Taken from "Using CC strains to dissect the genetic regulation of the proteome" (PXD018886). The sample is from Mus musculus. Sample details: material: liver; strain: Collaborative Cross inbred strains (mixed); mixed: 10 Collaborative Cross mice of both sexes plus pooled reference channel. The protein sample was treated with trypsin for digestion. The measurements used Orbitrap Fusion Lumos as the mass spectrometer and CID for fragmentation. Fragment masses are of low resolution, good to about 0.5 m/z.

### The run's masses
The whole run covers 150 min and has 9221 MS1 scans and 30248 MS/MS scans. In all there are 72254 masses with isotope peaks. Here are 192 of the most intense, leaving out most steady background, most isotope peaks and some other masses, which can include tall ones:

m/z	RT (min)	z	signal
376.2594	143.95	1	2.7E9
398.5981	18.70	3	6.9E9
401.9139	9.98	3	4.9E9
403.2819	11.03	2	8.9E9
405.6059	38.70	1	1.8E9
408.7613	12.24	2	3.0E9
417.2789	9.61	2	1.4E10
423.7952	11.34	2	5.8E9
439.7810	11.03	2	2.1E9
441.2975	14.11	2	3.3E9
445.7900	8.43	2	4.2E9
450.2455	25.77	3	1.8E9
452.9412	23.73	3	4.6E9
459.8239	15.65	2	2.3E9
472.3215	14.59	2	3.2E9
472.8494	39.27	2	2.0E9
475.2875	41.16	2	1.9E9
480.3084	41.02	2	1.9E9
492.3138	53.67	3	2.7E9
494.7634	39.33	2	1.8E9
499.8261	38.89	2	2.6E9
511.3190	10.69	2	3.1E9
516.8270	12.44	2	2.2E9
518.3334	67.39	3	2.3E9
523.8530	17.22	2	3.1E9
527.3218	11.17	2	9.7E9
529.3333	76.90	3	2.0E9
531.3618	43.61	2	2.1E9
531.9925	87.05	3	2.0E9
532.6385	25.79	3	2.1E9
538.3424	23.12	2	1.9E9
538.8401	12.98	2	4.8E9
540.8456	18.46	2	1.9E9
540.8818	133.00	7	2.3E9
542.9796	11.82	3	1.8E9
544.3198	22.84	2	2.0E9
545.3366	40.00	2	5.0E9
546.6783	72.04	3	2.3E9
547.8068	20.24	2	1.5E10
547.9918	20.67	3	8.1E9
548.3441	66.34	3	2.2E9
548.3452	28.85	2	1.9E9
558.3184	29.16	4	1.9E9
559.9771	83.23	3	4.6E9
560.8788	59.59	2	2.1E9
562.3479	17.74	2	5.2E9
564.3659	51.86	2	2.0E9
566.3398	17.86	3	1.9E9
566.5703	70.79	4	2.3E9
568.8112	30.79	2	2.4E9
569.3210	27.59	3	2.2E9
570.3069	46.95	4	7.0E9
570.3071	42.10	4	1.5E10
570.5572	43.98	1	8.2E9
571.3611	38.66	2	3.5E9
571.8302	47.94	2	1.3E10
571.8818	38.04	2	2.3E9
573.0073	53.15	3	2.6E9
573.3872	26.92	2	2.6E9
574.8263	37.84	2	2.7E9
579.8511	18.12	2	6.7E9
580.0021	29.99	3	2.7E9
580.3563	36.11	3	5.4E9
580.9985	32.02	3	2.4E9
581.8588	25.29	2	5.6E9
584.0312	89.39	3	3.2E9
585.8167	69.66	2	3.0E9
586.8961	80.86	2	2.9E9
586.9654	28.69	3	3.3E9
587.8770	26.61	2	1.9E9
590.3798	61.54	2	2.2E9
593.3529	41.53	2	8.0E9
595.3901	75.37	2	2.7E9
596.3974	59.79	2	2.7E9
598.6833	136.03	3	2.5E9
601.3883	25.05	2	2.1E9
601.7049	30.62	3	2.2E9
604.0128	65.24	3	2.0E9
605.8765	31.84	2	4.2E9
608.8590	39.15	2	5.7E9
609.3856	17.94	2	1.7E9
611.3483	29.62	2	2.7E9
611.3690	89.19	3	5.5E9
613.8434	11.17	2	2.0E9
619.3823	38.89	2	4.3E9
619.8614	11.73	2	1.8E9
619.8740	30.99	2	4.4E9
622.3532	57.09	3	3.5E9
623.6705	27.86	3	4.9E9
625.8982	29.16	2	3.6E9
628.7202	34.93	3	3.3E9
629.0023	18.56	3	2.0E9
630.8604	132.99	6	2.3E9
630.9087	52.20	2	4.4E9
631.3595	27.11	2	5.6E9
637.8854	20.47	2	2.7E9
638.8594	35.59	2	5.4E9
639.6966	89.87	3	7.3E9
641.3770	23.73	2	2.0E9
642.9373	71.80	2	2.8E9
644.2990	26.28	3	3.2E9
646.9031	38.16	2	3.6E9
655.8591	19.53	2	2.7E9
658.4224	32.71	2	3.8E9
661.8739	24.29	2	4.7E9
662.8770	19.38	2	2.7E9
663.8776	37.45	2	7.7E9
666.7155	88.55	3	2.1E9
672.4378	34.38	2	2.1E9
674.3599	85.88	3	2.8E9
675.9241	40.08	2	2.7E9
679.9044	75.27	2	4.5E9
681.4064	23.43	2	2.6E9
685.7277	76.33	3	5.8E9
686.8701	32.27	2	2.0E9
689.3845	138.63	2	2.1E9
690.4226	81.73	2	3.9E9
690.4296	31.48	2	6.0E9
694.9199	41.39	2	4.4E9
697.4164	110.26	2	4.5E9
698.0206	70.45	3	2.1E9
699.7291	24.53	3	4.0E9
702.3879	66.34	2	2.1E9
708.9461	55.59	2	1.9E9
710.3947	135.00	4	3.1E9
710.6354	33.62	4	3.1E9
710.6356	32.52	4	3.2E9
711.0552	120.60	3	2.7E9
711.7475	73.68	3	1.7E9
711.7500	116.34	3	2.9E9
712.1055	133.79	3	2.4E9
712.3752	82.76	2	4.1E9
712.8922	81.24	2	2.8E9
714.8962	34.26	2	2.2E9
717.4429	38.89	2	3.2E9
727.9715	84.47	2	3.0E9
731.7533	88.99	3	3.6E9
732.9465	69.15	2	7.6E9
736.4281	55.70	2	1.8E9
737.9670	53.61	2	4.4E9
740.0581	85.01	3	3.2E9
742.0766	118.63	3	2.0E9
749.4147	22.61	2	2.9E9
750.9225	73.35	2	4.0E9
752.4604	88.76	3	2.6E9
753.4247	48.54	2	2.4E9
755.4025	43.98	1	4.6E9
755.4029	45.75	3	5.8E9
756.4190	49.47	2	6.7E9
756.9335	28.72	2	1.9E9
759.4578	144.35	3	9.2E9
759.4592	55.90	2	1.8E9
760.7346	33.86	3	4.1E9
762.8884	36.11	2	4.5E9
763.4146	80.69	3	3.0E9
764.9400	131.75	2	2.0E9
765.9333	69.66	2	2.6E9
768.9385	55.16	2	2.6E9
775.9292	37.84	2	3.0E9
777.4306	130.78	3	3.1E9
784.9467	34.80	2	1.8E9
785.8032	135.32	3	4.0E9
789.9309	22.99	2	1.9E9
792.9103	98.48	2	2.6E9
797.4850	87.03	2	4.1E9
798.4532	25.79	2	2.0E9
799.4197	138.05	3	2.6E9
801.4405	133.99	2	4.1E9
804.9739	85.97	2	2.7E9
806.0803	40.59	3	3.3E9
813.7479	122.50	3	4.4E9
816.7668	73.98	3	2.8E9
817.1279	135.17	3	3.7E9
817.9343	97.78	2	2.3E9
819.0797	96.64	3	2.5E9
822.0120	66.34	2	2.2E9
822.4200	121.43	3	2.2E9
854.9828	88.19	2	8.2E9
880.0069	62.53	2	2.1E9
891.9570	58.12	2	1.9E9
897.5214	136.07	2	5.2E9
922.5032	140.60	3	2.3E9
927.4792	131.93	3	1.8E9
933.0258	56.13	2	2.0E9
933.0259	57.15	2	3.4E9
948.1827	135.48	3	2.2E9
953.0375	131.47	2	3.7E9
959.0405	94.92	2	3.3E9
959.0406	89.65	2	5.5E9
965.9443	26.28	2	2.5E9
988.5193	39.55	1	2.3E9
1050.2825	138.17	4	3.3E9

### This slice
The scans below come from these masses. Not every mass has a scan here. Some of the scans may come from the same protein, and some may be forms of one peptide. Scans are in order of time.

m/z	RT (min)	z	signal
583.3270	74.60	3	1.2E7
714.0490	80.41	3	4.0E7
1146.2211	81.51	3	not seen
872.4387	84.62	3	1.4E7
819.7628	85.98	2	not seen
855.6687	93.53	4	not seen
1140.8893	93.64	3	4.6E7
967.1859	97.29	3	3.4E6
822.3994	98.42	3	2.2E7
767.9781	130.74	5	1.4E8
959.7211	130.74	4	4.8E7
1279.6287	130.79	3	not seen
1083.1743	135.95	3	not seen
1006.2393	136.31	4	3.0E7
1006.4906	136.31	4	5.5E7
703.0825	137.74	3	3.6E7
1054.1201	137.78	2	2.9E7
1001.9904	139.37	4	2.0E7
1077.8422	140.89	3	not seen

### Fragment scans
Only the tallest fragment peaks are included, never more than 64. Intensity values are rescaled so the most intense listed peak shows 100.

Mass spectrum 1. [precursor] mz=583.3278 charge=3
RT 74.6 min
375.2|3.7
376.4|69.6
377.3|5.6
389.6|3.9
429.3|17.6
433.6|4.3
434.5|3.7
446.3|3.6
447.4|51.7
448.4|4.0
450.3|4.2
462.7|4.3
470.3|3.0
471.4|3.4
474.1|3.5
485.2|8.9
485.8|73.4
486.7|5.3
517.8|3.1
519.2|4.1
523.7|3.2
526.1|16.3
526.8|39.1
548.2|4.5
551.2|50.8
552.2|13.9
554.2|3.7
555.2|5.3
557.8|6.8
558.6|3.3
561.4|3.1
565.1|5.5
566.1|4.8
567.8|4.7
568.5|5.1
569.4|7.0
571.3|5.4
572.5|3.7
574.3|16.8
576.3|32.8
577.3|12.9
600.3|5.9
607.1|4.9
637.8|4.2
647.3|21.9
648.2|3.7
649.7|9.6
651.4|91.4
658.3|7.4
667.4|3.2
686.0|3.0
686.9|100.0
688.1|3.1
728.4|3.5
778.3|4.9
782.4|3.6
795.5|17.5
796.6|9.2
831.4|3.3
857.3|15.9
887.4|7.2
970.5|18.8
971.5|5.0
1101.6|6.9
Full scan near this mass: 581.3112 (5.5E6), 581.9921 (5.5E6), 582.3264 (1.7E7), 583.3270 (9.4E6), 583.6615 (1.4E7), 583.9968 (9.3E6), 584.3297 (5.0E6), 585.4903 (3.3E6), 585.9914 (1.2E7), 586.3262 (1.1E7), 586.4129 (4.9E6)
Labelled peaks: b10(2+) at 686.9; b9(2+) at 651.4; b6(2+) at 485.8; y1 at 376.4; y2 at 447.4; b7(2+) at 551.2; y3 at 576.3; y4 at 647.3; b6 at 970.5; b5(2+) or y2-H2O at 429.3; b5 at 857.3; y3 13C at 577.3; b7 at 1101.6; b3 at 600.3; y1 13C at 377.3; b6 13C at 971.5; y5 at 778.3; y2 13C at 448.4; y5(2+) at 389.6; y4 13C at 648.2; y6(2+) at 446.3; b4 at 728.4; b2-NH3 at 470.3
Likeliest peptide: [+229.1629]-QEIQELMAEAK[+229.1629] (99%)
Source protein: BTB/POZ domain-containing adapter for CUL3-mediated RhoA degradation protein 2 (Tnfaip1, O70479)

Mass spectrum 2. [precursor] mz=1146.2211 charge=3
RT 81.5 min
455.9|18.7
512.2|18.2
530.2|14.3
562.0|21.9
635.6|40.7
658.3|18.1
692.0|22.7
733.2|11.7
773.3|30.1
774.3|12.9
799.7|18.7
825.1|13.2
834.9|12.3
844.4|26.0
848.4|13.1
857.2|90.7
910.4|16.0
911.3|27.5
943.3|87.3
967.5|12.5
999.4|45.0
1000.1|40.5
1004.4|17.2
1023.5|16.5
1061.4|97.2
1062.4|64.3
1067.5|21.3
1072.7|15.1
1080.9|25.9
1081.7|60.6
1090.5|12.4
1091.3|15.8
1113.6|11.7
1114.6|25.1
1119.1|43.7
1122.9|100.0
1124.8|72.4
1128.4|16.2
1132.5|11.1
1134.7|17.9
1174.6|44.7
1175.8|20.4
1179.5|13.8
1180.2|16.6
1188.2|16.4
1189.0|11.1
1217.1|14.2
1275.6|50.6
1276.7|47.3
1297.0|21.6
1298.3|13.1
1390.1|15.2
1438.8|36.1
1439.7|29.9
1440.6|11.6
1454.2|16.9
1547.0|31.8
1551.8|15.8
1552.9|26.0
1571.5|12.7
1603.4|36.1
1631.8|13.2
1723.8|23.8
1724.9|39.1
Labelled peaks: y10 at 1061.4; b16(2+) at 943.3; y10 13C at 1062.4; b18(2+) at 1081.7; y12 at 1275.6; y12 13C at 1276.7; y11 at 1174.6; b10(2+) at 635.6; b17(2+) at 1000.1; y13 at 1438.8; b28(2+) at 1603.4; b27(2+) at 1547.0; b6 at 773.3; y13 13C at 1439.7; y8 at 844.4; y16 at 1723.8; b11(2+) at 692.0; b9(2+) at 562.0; b22(2+) at 1297.0; b7(2+) at 455.9; b8(2+) or y5-H2O at 512.2; y6 or b5 at 658.3; y9 at 1004.4; b25(2+) at 1454.2; b8 at 1023.5; b7 at 910.4; y14 at 1551.8; y25(2+) or b24(2+) at 1390.1; b18-H2O(2+) at 1072.7; y5 at 530.2; b21(2+) at 1217.1; y15-H2O(2+) at 825.1; b29(2+) at 1631.8; b6 13C at 774.3; b19(2+) at 1132.5
Likeliest peptide: [+229.1629]-VASGNDHLVM[+15.9949]LTN[+0.9840]DGDLYTLGC[+57.0215]GEQGQLGR (70%) / [+229.1629]-VASGNDHLVM[+15.9949]LTNDGDLYTLGC[+57.0215]GEQGQLGR picked at isotope +1 (15%)
The extra dalton could be deamidation or an isotope peak.
Source protein: Regulator of chromosome condensation (Rcc1, Q8VE37)

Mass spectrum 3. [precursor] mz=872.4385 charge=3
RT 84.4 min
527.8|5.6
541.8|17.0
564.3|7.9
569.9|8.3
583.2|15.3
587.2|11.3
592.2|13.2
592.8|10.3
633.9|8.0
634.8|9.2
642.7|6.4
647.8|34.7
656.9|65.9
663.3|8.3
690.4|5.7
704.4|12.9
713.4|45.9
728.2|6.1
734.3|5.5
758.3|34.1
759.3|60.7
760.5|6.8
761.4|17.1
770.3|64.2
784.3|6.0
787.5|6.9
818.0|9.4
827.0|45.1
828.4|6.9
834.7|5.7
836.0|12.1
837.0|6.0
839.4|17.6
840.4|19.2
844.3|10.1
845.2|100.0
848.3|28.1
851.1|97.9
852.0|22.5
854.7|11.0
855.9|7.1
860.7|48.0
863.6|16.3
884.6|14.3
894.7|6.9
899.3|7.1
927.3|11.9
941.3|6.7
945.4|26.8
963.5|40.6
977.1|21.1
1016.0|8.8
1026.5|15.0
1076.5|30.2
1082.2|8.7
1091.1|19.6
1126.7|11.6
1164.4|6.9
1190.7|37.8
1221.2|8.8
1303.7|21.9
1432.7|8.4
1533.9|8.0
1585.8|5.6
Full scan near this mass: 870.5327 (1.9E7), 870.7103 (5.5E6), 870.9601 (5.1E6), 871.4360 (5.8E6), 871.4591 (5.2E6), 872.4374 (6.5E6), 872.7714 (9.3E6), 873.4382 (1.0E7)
Labelled peaks: b10(2+) at 656.9; b12(2+) at 770.3; b11(2+) at 713.4; b13(2+) at 827.0; y8 at 963.5; y10 at 1190.7; b10-H2O(2+) at 647.8; y9 at 1076.5; y7 at 848.3; b7 at 945.4; y11 at 1303.7; b16(2+) at 977.1; b18(2+) at 1091.1; b12-H2O(2+) at 761.4; b8(2+) at 541.8; b17(2+) at 1026.5; b14(2+) at 884.6; b11-H2O(2+) at 704.4; y14(2+) at 836.0; b3 at 587.2; b6 at 844.3; b13-H2O(2+) at 818.0; b20(2+) at 1221.2; b18-H2O(2+) at 1082.2; y12 at 1432.7; y5 at 663.3; y4 at 564.3; b19(2+) at 1164.4; b5 at 787.5; b15(2+) at 941.3; y6 at 734.3
Likeliest peptide: [+229.1629]-PMEISGTHTEINLDNAVEM[+15.9949]IR (99%)
Source protein: NAD(P) transhydrogenase, mitochondrial (Nnt, Q61941)

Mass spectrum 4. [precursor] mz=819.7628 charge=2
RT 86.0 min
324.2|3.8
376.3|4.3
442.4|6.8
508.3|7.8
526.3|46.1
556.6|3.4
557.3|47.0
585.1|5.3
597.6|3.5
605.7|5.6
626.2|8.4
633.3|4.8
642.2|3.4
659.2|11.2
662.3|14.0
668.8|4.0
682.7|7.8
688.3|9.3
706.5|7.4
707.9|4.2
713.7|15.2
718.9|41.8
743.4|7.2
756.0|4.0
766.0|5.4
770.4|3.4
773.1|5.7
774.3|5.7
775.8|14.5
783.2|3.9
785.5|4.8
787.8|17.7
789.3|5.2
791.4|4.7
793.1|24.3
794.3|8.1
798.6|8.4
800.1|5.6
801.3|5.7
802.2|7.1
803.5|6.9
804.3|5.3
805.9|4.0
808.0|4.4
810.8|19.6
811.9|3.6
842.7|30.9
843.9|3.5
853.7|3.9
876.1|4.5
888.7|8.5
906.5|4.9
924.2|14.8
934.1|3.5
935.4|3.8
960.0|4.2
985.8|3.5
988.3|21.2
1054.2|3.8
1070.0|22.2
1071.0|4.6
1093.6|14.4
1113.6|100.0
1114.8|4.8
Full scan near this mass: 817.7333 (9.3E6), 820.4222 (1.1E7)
Labelled peaks: no assignments
Likeliest peptide: unidentified

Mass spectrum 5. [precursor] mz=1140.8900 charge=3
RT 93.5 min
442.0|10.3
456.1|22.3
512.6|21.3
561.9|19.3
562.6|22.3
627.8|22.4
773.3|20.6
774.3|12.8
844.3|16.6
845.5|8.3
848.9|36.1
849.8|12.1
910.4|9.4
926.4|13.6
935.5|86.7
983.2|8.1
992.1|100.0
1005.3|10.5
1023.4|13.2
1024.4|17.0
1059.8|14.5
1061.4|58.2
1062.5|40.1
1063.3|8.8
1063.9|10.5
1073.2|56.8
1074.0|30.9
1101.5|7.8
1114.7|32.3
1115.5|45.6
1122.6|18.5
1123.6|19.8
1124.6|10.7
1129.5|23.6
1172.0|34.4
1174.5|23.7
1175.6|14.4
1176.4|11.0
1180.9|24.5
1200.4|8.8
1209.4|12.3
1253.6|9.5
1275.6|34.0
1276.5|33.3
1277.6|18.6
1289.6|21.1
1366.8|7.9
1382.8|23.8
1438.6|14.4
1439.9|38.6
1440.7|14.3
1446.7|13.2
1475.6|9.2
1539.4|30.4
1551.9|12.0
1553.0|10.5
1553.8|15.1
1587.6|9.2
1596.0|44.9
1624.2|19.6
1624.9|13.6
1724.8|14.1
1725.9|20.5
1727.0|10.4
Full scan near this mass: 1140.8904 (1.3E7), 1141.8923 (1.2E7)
Labelled peaks: y10 at 1061.4; b18(2+) at 1073.2; y10 13C at 1062.5; b14(2+) at 848.9; y12 at 1275.6; y12 13C at 1276.5; b19-H2O(2+) at 1114.7; y11 at 1174.5; y4-NH3 or b7(2+) at 456.1; b6 at 773.3; b19(2+) at 1123.6; b9(2+) at 561.9; b9 at 1122.6; y8 at 844.3; a13 at 1553.8; y11 13C at 1175.6; y13 at 1438.6; b8 at 1023.4; b6 13C at 774.3; y14 at 1551.9; y14 13C at 1553.0; b10 at 1253.6; b7 at 910.4; y8 13C at 845.5; b11 at 1366.8
Likeliest peptide: [+229.1629]-VASGNDHLVMLTNDGDLYTLGC[+57.0215]GEQGQLGR picked at isotope +1 (55%) / [+229.1629]-VASGNDHLVMLTN[+0.9840]DGDLYTLGC[+57.0215]GEQGQLGR (15%)
The extra dalton could be deamidation or an isotope peak.
Source protein: Regulator of chromosome condensation (Rcc1, Q8VE37), if the peptide is right

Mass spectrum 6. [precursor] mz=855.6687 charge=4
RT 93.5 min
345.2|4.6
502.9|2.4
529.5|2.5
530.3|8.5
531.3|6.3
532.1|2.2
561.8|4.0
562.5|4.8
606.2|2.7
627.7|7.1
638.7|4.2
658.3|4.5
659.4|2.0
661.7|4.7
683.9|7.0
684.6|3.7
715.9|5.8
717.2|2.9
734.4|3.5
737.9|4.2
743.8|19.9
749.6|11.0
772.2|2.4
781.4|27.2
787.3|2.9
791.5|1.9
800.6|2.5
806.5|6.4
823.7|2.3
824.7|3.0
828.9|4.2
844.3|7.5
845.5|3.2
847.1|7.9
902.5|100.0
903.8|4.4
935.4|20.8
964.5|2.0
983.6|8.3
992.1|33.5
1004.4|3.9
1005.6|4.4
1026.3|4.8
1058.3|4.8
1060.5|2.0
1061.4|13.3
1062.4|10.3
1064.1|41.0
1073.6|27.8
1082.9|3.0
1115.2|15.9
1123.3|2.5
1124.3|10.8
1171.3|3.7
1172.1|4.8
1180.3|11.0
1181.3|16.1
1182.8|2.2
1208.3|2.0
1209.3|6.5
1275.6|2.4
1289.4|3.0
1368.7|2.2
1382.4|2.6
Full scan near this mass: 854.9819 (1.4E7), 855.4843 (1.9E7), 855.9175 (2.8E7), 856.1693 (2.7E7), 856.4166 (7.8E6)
Labelled peaks: b18-H2O(2+) at 1064.1; b16(2+) at 935.4; y10 at 1061.4; b20(2+) at 1180.3; y10 13C at 1062.4; y5 at 530.3; y8 at 844.3; b11(2+) at 683.9; y3 at 345.2; b9(2+) at 561.8; y9 at 1004.4; b12(2+) at 734.4; y7 at 787.3; y12 at 1275.6
Likeliest peptide: [+229.1629]-VASGNDHLVMLTNDGDLYTLGC[+57.0215]GEQGQLGR (99%)
Source protein: Regulator of chromosome condensation (Rcc1, Q8VE37)

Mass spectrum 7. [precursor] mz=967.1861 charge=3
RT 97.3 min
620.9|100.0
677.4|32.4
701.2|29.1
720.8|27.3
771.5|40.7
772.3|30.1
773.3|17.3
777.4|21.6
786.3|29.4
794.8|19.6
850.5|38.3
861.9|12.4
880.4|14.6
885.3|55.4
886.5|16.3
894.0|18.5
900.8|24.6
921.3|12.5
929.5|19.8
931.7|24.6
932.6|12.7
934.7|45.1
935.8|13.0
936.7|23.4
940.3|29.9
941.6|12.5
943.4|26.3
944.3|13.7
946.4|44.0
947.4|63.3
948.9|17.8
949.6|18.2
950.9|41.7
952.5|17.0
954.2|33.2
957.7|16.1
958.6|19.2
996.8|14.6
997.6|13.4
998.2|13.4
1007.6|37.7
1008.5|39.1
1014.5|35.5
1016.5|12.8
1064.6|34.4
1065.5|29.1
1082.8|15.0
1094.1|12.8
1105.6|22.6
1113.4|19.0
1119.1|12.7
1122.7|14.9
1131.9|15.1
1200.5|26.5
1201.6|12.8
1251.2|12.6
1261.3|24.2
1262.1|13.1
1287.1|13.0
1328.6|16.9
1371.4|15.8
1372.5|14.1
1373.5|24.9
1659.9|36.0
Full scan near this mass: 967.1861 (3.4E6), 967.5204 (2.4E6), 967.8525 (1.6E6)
Labelled peaks: no assignments
Likeliest peptide: not identified

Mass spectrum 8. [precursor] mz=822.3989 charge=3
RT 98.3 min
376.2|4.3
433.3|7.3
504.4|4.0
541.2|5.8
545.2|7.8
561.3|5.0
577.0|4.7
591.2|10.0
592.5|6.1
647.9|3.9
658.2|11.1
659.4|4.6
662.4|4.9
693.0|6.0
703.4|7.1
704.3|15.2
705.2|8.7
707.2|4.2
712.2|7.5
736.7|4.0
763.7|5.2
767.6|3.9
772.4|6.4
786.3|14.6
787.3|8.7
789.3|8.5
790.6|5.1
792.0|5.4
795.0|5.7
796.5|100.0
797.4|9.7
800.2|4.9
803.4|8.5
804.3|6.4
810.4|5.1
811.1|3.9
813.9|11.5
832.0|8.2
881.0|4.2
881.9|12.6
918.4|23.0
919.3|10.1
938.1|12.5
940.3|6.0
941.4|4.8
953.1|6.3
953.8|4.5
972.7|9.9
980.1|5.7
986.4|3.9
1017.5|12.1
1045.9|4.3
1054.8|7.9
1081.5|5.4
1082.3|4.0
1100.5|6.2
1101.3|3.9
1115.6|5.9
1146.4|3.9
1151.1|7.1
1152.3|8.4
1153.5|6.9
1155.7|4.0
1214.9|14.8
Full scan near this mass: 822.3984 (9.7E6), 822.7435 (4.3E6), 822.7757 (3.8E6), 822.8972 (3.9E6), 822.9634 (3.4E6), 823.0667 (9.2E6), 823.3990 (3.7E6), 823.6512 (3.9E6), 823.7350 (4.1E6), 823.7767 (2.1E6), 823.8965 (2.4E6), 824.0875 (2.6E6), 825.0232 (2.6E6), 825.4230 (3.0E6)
Labelled peaks: b6 at 918.4; y5 at 704.3; y6-NH3 at 786.3; b13(2+) at 881.9; b14(2+) at 938.1; b4 at 658.2; b6 13C at 919.3; y4 at 591.2; y5 13C at 705.2; y6-NH3 13C at 787.3; b5 at 789.3; y6 at 803.4; b8 at 1152.3; b12(2+) at 832.0; b3 at 545.2; b8 13C at 1153.5; y8 at 1100.5; y7 at 940.3; b4 13C at 659.4; y8 13C at 1101.3
Likeliest peptide: [+229.1629]-EADIMEYAVNC[+57.0215]HVITWER (99%)
Source protein: Phosphatidylserine synthase 1 (Ptdss1, Q99LH2)

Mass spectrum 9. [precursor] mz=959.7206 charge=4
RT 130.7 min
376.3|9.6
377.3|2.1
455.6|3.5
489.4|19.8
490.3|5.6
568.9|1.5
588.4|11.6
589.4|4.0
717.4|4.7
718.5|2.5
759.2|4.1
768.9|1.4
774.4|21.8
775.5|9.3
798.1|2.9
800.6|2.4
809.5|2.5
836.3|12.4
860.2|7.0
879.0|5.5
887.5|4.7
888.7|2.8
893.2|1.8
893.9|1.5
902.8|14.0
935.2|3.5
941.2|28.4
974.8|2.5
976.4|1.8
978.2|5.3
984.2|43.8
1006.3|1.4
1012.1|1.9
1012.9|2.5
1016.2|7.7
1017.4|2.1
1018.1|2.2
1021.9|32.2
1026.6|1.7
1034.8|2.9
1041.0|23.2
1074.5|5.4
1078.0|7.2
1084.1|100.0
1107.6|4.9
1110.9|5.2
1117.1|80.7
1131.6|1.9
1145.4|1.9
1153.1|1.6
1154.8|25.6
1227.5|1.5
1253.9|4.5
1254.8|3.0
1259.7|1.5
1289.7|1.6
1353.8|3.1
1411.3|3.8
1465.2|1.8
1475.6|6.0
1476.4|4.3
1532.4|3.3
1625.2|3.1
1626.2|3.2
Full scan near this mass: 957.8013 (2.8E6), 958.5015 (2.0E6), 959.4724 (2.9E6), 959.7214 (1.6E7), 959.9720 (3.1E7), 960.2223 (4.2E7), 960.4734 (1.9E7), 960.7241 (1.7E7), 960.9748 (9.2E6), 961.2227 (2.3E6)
Labelled peaks: b15(2+) at 1084.1; b23(3+) at 984.2; b24(3+) at 1021.9; y5 at 774.4; y2 at 489.4; b12(2+) or b21(3+) at 902.8; b18(3+) at 836.3; y3 at 588.4; y1 at 376.3; y5 13C at 775.5; b23(2+) at 1475.6; y2 13C at 490.3; a7 at 1107.6; y4 at 717.4; y6 at 887.5; y3 13C at 589.4; y4 13C at 718.5; b11(2+) at 809.5; y1 13C at 377.3; y8 at 1131.6; y10 at 1259.7
Likeliest peptide: [+229.1629]-RQHEEPESFFTWFTDHSDAGADELGEVIK[+229.1629] (99%)
Source protein: Protein SET (Set, Q9EQU5)

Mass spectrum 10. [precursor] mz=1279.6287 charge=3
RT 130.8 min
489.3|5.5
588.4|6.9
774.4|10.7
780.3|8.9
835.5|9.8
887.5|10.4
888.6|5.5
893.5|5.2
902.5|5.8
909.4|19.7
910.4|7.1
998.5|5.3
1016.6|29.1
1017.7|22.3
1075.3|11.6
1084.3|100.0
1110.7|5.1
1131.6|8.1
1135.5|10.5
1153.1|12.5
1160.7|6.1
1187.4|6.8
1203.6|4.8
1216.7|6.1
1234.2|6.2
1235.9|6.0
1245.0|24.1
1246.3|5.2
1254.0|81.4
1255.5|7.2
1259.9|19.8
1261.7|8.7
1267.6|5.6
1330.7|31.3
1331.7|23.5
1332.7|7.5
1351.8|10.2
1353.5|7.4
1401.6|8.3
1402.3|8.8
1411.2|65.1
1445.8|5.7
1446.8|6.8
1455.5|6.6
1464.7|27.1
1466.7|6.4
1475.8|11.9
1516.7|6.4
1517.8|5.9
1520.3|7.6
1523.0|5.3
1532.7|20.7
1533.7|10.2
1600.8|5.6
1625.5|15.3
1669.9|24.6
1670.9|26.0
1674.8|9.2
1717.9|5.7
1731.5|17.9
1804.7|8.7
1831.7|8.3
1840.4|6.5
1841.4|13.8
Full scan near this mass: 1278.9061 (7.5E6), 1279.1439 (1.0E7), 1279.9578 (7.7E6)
Against scan 9, this peptide measures about 1.01 Da heavier. The peaks in common include that scan's b15(2+), b23(2+), y2, y3, y5, y6 and y8.
Labelled peaks: b15(2+) at 1084.3; b18(2+) at 1254.0; b22(2+) at 1411.2; y11 at 1330.7; y7 at 1016.6; y14 13C at 1670.9; y14 at 1669.9; b18-H2O(2+) at 1245.0; y11 13C at 1331.7; y7 13C at 1017.7; y13 at 1532.7; b28(2+) at 1731.5; b26(2+) at 1625.5; b16(2+) at 1153.1; b23(2+) at 1475.8; y5 at 774.4; y6 at 887.5; y13 13C at 1533.7; y14(2+) at 835.5; b27(2+) at 1674.8; b22-H2O(2+) at 1402.3; b12 at 1804.7; y8 at 1131.6; b5 at 910.4; y3 at 588.4; b23-H2O(2+) at 1466.7; y20(2+) at 1234.2; y19(2+) at 1160.7; y12 at 1445.8; b11-H2O at 1600.8; y2 at 489.3; y6 13C at 888.6; b24-H2O(2+) at 1523.0; y7-H2O at 998.5
Likeliest peptide: [+229.1629]-RQ[+0.9840]HEEPESFFTWFTDHSDAGADELGEVIK[+229.1629] (80%) / [+229.1629]-RQHEEPESFFTWFTDHSDAGADELGEVIK[+229.1629] picked at isotope +1 (10%)
The extra dalton could be deamidation or an isotope peak.
Source protein: Protein SET (Set, Q9EQU5)

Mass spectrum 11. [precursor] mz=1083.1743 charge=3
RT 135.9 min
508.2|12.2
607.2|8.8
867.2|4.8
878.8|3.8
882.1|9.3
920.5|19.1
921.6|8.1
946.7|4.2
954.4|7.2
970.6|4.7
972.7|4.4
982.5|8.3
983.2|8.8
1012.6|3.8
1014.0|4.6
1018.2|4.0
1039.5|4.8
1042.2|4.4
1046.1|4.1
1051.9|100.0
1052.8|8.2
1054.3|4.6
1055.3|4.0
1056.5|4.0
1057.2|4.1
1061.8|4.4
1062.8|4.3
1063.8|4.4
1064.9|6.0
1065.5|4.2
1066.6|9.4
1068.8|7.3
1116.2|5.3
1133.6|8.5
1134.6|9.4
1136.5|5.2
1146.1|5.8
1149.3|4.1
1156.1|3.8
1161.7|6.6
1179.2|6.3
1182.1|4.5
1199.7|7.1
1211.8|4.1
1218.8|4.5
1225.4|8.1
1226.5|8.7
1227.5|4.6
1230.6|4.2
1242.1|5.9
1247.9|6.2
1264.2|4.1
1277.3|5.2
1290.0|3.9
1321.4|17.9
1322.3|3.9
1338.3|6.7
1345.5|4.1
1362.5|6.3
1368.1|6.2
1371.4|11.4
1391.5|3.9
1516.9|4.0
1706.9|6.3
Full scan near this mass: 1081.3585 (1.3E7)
Labelled peaks: y17(2+) at 1051.9; b6 at 920.5; b21(2+) at 1321.4; y3 at 508.2; b14(2+) at 882.1; y4 at 607.2; b18(2+) at 1133.6; y7 at 982.5; b6 13C at 921.6; y9 at 1225.4; y18(2+) at 1116.2
Likeliest peptide: [+229.1629]-AVYELDPEDESNNGFINEDFIVWM[+15.9949]R (90%)
Source protein: Cell cycle control protein 50A (Tmem30a, Q8VEK0)

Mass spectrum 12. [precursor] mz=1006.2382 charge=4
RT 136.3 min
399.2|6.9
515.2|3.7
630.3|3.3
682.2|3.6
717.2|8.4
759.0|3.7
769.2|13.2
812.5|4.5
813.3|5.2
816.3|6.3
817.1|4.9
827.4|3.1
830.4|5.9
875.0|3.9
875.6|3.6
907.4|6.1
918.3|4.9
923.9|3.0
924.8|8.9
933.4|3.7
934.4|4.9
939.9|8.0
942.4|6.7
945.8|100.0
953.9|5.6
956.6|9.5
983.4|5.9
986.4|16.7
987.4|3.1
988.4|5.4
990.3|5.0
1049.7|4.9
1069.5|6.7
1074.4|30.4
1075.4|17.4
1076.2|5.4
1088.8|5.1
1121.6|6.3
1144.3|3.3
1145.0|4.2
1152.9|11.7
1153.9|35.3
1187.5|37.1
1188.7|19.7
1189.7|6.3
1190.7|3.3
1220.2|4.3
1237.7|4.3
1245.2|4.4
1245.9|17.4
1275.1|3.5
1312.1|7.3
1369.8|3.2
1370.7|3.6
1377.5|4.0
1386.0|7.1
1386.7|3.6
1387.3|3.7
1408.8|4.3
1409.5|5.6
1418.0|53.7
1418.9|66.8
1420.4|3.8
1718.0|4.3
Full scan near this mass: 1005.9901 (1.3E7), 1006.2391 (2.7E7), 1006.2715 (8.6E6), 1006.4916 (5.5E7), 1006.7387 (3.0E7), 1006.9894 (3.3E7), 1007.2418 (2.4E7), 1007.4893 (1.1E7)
Labelled peaks: y25(3+) at 945.8; y25(2+) at 1418.0; b9 at 1187.5; b30(3+) at 1153.9; b8 at 1074.4; b9 13C at 1188.7; b8 13C at 1075.4; y33(3+) at 1245.9; y9 at 986.4; y20(3+) at 769.2; y20(2+) at 1152.9; b5 at 717.2; y25-NH3(3+) or y25-H2O(3+) at 939.9; y7 at 816.3; b6 at 830.4; b3 at 515.2; y16(2+) at 933.4; b4 at 630.3; y9 13C at 987.4
Likeliest peptide: [+229.1629]-GIDDSLDEIPDGEMPQVDHLVFM[+15.9949]VHGIGPVC[+57.0215]DLR picked at isotope +1 (45%) / [+229.1629]-GIDDSLDEIPDGEMPQ[+0.9840]VDHLVFM[+15.9949]VHGIGPVC[+57.0215]DLR (35%)
The extra dalton could be deamidation or an isotope peak.
Source protein: SEC23-interacting protein (Sec23ip, Q6NZC7), if the peptide is right

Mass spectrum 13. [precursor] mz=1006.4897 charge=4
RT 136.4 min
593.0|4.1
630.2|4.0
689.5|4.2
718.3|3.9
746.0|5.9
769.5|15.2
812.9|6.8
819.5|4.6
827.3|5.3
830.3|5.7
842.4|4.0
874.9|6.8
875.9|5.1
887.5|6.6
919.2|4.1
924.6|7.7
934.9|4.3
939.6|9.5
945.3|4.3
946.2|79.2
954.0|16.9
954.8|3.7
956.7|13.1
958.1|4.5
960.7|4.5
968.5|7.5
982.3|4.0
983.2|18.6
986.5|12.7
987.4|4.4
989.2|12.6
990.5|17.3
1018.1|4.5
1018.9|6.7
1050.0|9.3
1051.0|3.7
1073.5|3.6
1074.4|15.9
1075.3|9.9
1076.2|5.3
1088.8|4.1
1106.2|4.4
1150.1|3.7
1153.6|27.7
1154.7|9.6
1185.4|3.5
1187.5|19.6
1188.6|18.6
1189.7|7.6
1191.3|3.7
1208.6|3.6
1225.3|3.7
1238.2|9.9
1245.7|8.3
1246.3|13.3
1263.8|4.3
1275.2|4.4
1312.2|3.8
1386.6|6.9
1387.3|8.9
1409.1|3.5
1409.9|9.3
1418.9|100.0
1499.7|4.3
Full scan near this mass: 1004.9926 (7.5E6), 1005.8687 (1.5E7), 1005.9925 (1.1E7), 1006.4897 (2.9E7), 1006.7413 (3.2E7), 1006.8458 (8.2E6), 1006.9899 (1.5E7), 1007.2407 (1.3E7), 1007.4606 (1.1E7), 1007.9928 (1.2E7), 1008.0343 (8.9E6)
Labelled peaks: b30(3+) at 1153.6; b9 at 1187.5; y17(2+) or y26(3+) at 983.2; b8 at 1074.4; y9 at 986.5; b8 13C at 1075.3; y33(3+) or b32(3+) at 1245.7; y9-H2O at 968.5; b6 at 830.3; y9 13C at 987.4; b7 at 945.3; b4 at 630.2
Likeliest peptide: [+229.1629]-GIDDSLDEIPDGEM[+15.9949]PQVDHLVFMVHGIGPVC[+57.0215]DLR picked at isotope +2 (35%) / [+229.1629]-GIDDSLDEIPDGEMPQVDHLVFM[+15.9949]VHGIGPVC[+57.0215]DLR picked at isotope +2 (25%) / [+229.1629]-GIDDSLDEIPDGEMPQ[+0.9840]VDHLVFM[+15.9949]VHGIGPVC[+57.0215]DLR picked at isotope +1 (10%)
Source protein: SEC23-interacting protein (Sec23ip, Q6NZC7), if the peptide is right

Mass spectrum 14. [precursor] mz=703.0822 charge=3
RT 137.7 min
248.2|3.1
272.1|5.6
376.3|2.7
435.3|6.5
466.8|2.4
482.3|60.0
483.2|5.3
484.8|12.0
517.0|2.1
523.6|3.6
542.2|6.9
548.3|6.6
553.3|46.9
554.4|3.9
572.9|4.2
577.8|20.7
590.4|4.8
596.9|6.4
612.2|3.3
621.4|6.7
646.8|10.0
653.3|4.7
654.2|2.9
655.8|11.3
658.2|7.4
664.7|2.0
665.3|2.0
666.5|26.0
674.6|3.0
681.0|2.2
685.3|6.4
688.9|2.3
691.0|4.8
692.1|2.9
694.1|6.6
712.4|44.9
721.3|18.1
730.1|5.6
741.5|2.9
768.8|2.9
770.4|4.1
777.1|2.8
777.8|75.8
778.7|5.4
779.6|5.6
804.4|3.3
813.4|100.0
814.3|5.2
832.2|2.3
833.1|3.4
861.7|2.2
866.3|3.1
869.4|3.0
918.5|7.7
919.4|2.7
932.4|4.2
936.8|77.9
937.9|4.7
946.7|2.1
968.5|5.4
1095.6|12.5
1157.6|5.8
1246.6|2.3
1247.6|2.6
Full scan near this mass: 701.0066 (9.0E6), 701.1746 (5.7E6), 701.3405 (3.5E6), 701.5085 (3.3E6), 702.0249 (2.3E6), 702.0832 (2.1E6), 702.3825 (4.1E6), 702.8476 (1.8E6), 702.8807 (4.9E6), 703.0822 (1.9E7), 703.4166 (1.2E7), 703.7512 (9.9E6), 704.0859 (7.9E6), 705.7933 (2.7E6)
Labelled peaks: b14(2+) at 813.4; b13(2+) at 777.8; y4 at 482.3; y5 at 553.3; b12-H2O(2+) at 712.4; y6 at 666.5; b9(2+) at 577.8; b12(2+) at 721.3; b7(2+) at 484.8; b11-H2O(2+) at 655.8; b16(2+) at 918.5; b10(2+) at 621.4; y7 at 779.6; y2 at 272.1; b7 at 968.5; y4 13C at 483.2; b5 at 770.4; y5 13C at 554.4
Likeliest peptide: [+229.1629]-LGEIQVVDASSLLAPLPR (99%)
Source protein: Cytosolic endo-beta-N-acetylglucosaminidase (Engase, Q8BX80)

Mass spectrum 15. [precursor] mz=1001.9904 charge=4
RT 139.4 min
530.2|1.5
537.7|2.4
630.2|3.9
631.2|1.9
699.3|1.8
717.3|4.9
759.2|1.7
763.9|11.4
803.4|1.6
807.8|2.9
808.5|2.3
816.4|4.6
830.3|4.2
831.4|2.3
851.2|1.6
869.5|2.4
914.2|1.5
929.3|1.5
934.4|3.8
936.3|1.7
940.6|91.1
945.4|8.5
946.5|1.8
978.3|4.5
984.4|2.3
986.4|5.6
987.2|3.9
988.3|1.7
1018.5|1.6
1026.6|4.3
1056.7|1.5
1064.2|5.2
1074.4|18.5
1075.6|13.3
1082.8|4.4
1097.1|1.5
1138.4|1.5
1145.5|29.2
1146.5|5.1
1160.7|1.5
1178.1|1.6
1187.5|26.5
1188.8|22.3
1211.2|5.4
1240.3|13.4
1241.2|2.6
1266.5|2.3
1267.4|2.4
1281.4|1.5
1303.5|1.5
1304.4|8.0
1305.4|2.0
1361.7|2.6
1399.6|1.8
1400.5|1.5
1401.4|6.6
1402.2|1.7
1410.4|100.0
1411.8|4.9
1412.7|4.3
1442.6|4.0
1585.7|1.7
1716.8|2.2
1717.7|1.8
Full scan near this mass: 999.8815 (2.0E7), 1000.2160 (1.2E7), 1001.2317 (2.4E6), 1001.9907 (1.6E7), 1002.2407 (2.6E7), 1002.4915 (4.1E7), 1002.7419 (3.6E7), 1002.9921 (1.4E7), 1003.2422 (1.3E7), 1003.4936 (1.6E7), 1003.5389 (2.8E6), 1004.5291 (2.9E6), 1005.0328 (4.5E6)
Labelled peaks: y25(3+) at 940.6; y20(2+) at 1145.5; b9 at 1187.5; b8 at 1074.4; y33(3+) or b32(3+) at 1240.3; b8 13C at 1075.6; y20(3+) at 763.9; b7 at 945.4; y9 at 986.4; b5 at 717.3; y7 at 816.4; b6 at 830.3; b4 at 630.2; b6 13C at 831.4; b14 at 1716.8; b4 13C at 631.2; b14 13C at 1717.7; b11 at 1399.6; b7 13C at 946.5; b13 at 1585.7; b11 13C at 1400.5
Likeliest peptide: [+229.1629]-GIDDSLDEIPDGEMPQVDHLVFMVHGIGPVC[+57.0215]DLR (90%)
Source protein: SEC23-interacting protein (Sec23ip, Q6NZC7)

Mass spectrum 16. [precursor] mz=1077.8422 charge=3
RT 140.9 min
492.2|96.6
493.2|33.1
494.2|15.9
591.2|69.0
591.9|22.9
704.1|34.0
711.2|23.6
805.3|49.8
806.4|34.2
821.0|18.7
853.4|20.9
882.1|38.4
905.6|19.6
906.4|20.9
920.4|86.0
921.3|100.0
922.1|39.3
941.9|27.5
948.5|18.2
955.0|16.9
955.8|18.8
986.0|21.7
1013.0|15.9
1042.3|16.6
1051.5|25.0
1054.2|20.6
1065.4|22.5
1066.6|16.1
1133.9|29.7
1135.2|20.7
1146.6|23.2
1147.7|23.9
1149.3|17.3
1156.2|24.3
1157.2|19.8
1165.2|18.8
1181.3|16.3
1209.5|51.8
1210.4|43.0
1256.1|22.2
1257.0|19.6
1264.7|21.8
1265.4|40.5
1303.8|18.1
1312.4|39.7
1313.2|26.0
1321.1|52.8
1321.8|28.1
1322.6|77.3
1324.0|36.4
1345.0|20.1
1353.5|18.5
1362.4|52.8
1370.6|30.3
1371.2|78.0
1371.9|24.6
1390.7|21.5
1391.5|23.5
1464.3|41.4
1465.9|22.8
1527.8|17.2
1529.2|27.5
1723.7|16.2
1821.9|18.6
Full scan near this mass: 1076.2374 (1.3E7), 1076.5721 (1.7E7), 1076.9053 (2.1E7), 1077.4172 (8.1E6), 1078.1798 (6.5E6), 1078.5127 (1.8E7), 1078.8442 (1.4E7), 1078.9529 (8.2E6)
Relative to scan 11, this peptide measures about 16.00 Da lighter. Shared peaks include scan 11's b6, b14(2+), b18(2+) and b21(2+). Moved by the same mass: scan 11's y3 to 492.2, y4 to 591.2, y9 to 1209.5.
Labelled peaks: y15(2+) at 921.3; y3 at 492.2; b6 at 920.4; y10 at 1322.6; y4 at 591.2; b21(2+) at 1321.1; y9 at 1209.5; b5 at 805.3; y9 13C at 1210.4; b14(2+) at 882.1; y5 at 704.1; y3 13C at 493.2; b22(2+) at 1370.6; b18(2+) at 1133.9; b24(2+) at 1529.2; b8 at 1146.6; y24(2+) at 1465.9; b20(2+) at 1264.7; y16(2+) at 986.0; b13(2+) at 853.4; b15(2+) at 955.8; y13(2+) at 821.0
Likeliest peptide: [+229.1629]-AVYELDPEDESNNGFINEDFIVWMR (99%)
Source protein: Cell cycle control protein 50A (Tmem30a, Q8VEK0)

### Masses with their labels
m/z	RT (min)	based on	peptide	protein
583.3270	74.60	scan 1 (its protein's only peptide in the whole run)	[+229.1629]-QEIQELMAEAK[+229.1629]	Tnfaip1 (rests on one peptide)
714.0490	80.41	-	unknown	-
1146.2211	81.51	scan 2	[+229.1629]-VASGNDHLVM[+15.9949]LTN[+0.9840]DGDLYTLGC[+57.0215]GEQGQLGR (uncertain)	Rcc1
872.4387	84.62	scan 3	[+229.1629]-PMEISGTHTEINLDNAVEM[+15.9949]IR	Nnt
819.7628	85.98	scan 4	unknown	-
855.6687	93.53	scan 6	[+229.1629]-VASGNDHLVMLTNDGDLYTLGC[+57.0215]GEQGQLGR	Rcc1
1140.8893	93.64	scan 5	[+229.1629]-VASGNDHLVMLTNDGDLYTLGC[+57.0215]GEQGQLGR picked at isotope +1 (uncertain)	Rcc1, if the peptide is right
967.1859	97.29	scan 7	unknown	-
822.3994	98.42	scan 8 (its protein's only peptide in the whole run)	[+229.1629]-EADIMEYAVNC[+57.0215]HVITWER	Ptdss1 (rests on one peptide)
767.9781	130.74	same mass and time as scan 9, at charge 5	[+229.1629]-RQHEEPESFFTWFTDHSDAGADELGEVIK[+229.1629]	Set
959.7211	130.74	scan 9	[+229.1629]-RQHEEPESFFTWFTDHSDAGADELGEVIK[+229.1629]	Set
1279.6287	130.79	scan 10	[+229.1629]-RQ[+0.9840]HEEPESFFTWFTDHSDAGADELGEVIK[+229.1629] (uncertain)	Set
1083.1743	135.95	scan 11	[+229.1629]-AVYELDPEDESNNGFINEDFIVWM[+15.9949]R	Tmem30a
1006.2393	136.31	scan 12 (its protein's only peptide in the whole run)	[+229.1629]-GIDDSLDEIPDGEMPQVDHLVFM[+15.9949]VHGIGPVC[+57.0215]DLR picked at isotope +1 (only a guess)	Sec23ip, if the peptide is right (rests on one peptide)
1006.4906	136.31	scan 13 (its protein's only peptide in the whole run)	[+229.1629]-GIDDSLDEIPDGEM[+15.9949]PQVDHLVFMVHGIGPVC[+57.0215]DLR picked at isotope +2 (only a guess)	Sec23ip, if the peptide is right (rests on one peptide)
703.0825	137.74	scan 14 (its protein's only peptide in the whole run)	[+229.1629]-LGEIQVVDASSLLAPLPR	Engase (rests on one peptide)
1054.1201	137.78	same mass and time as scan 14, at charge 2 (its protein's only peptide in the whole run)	[+229.1629]-LGEIQVVDASSLLAPLPR	Engase (rests on one peptide)
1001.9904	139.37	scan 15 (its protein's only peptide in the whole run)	[+229.1629]-GIDDSLDEIPDGEMPQVDHLVFMVHGIGPVC[+57.0215]DLR	Sec23ip (rests on one peptide)
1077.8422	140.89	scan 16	[+229.1629]-AVYELDPEDESNNGFINEDFIVWMR	Tmem30a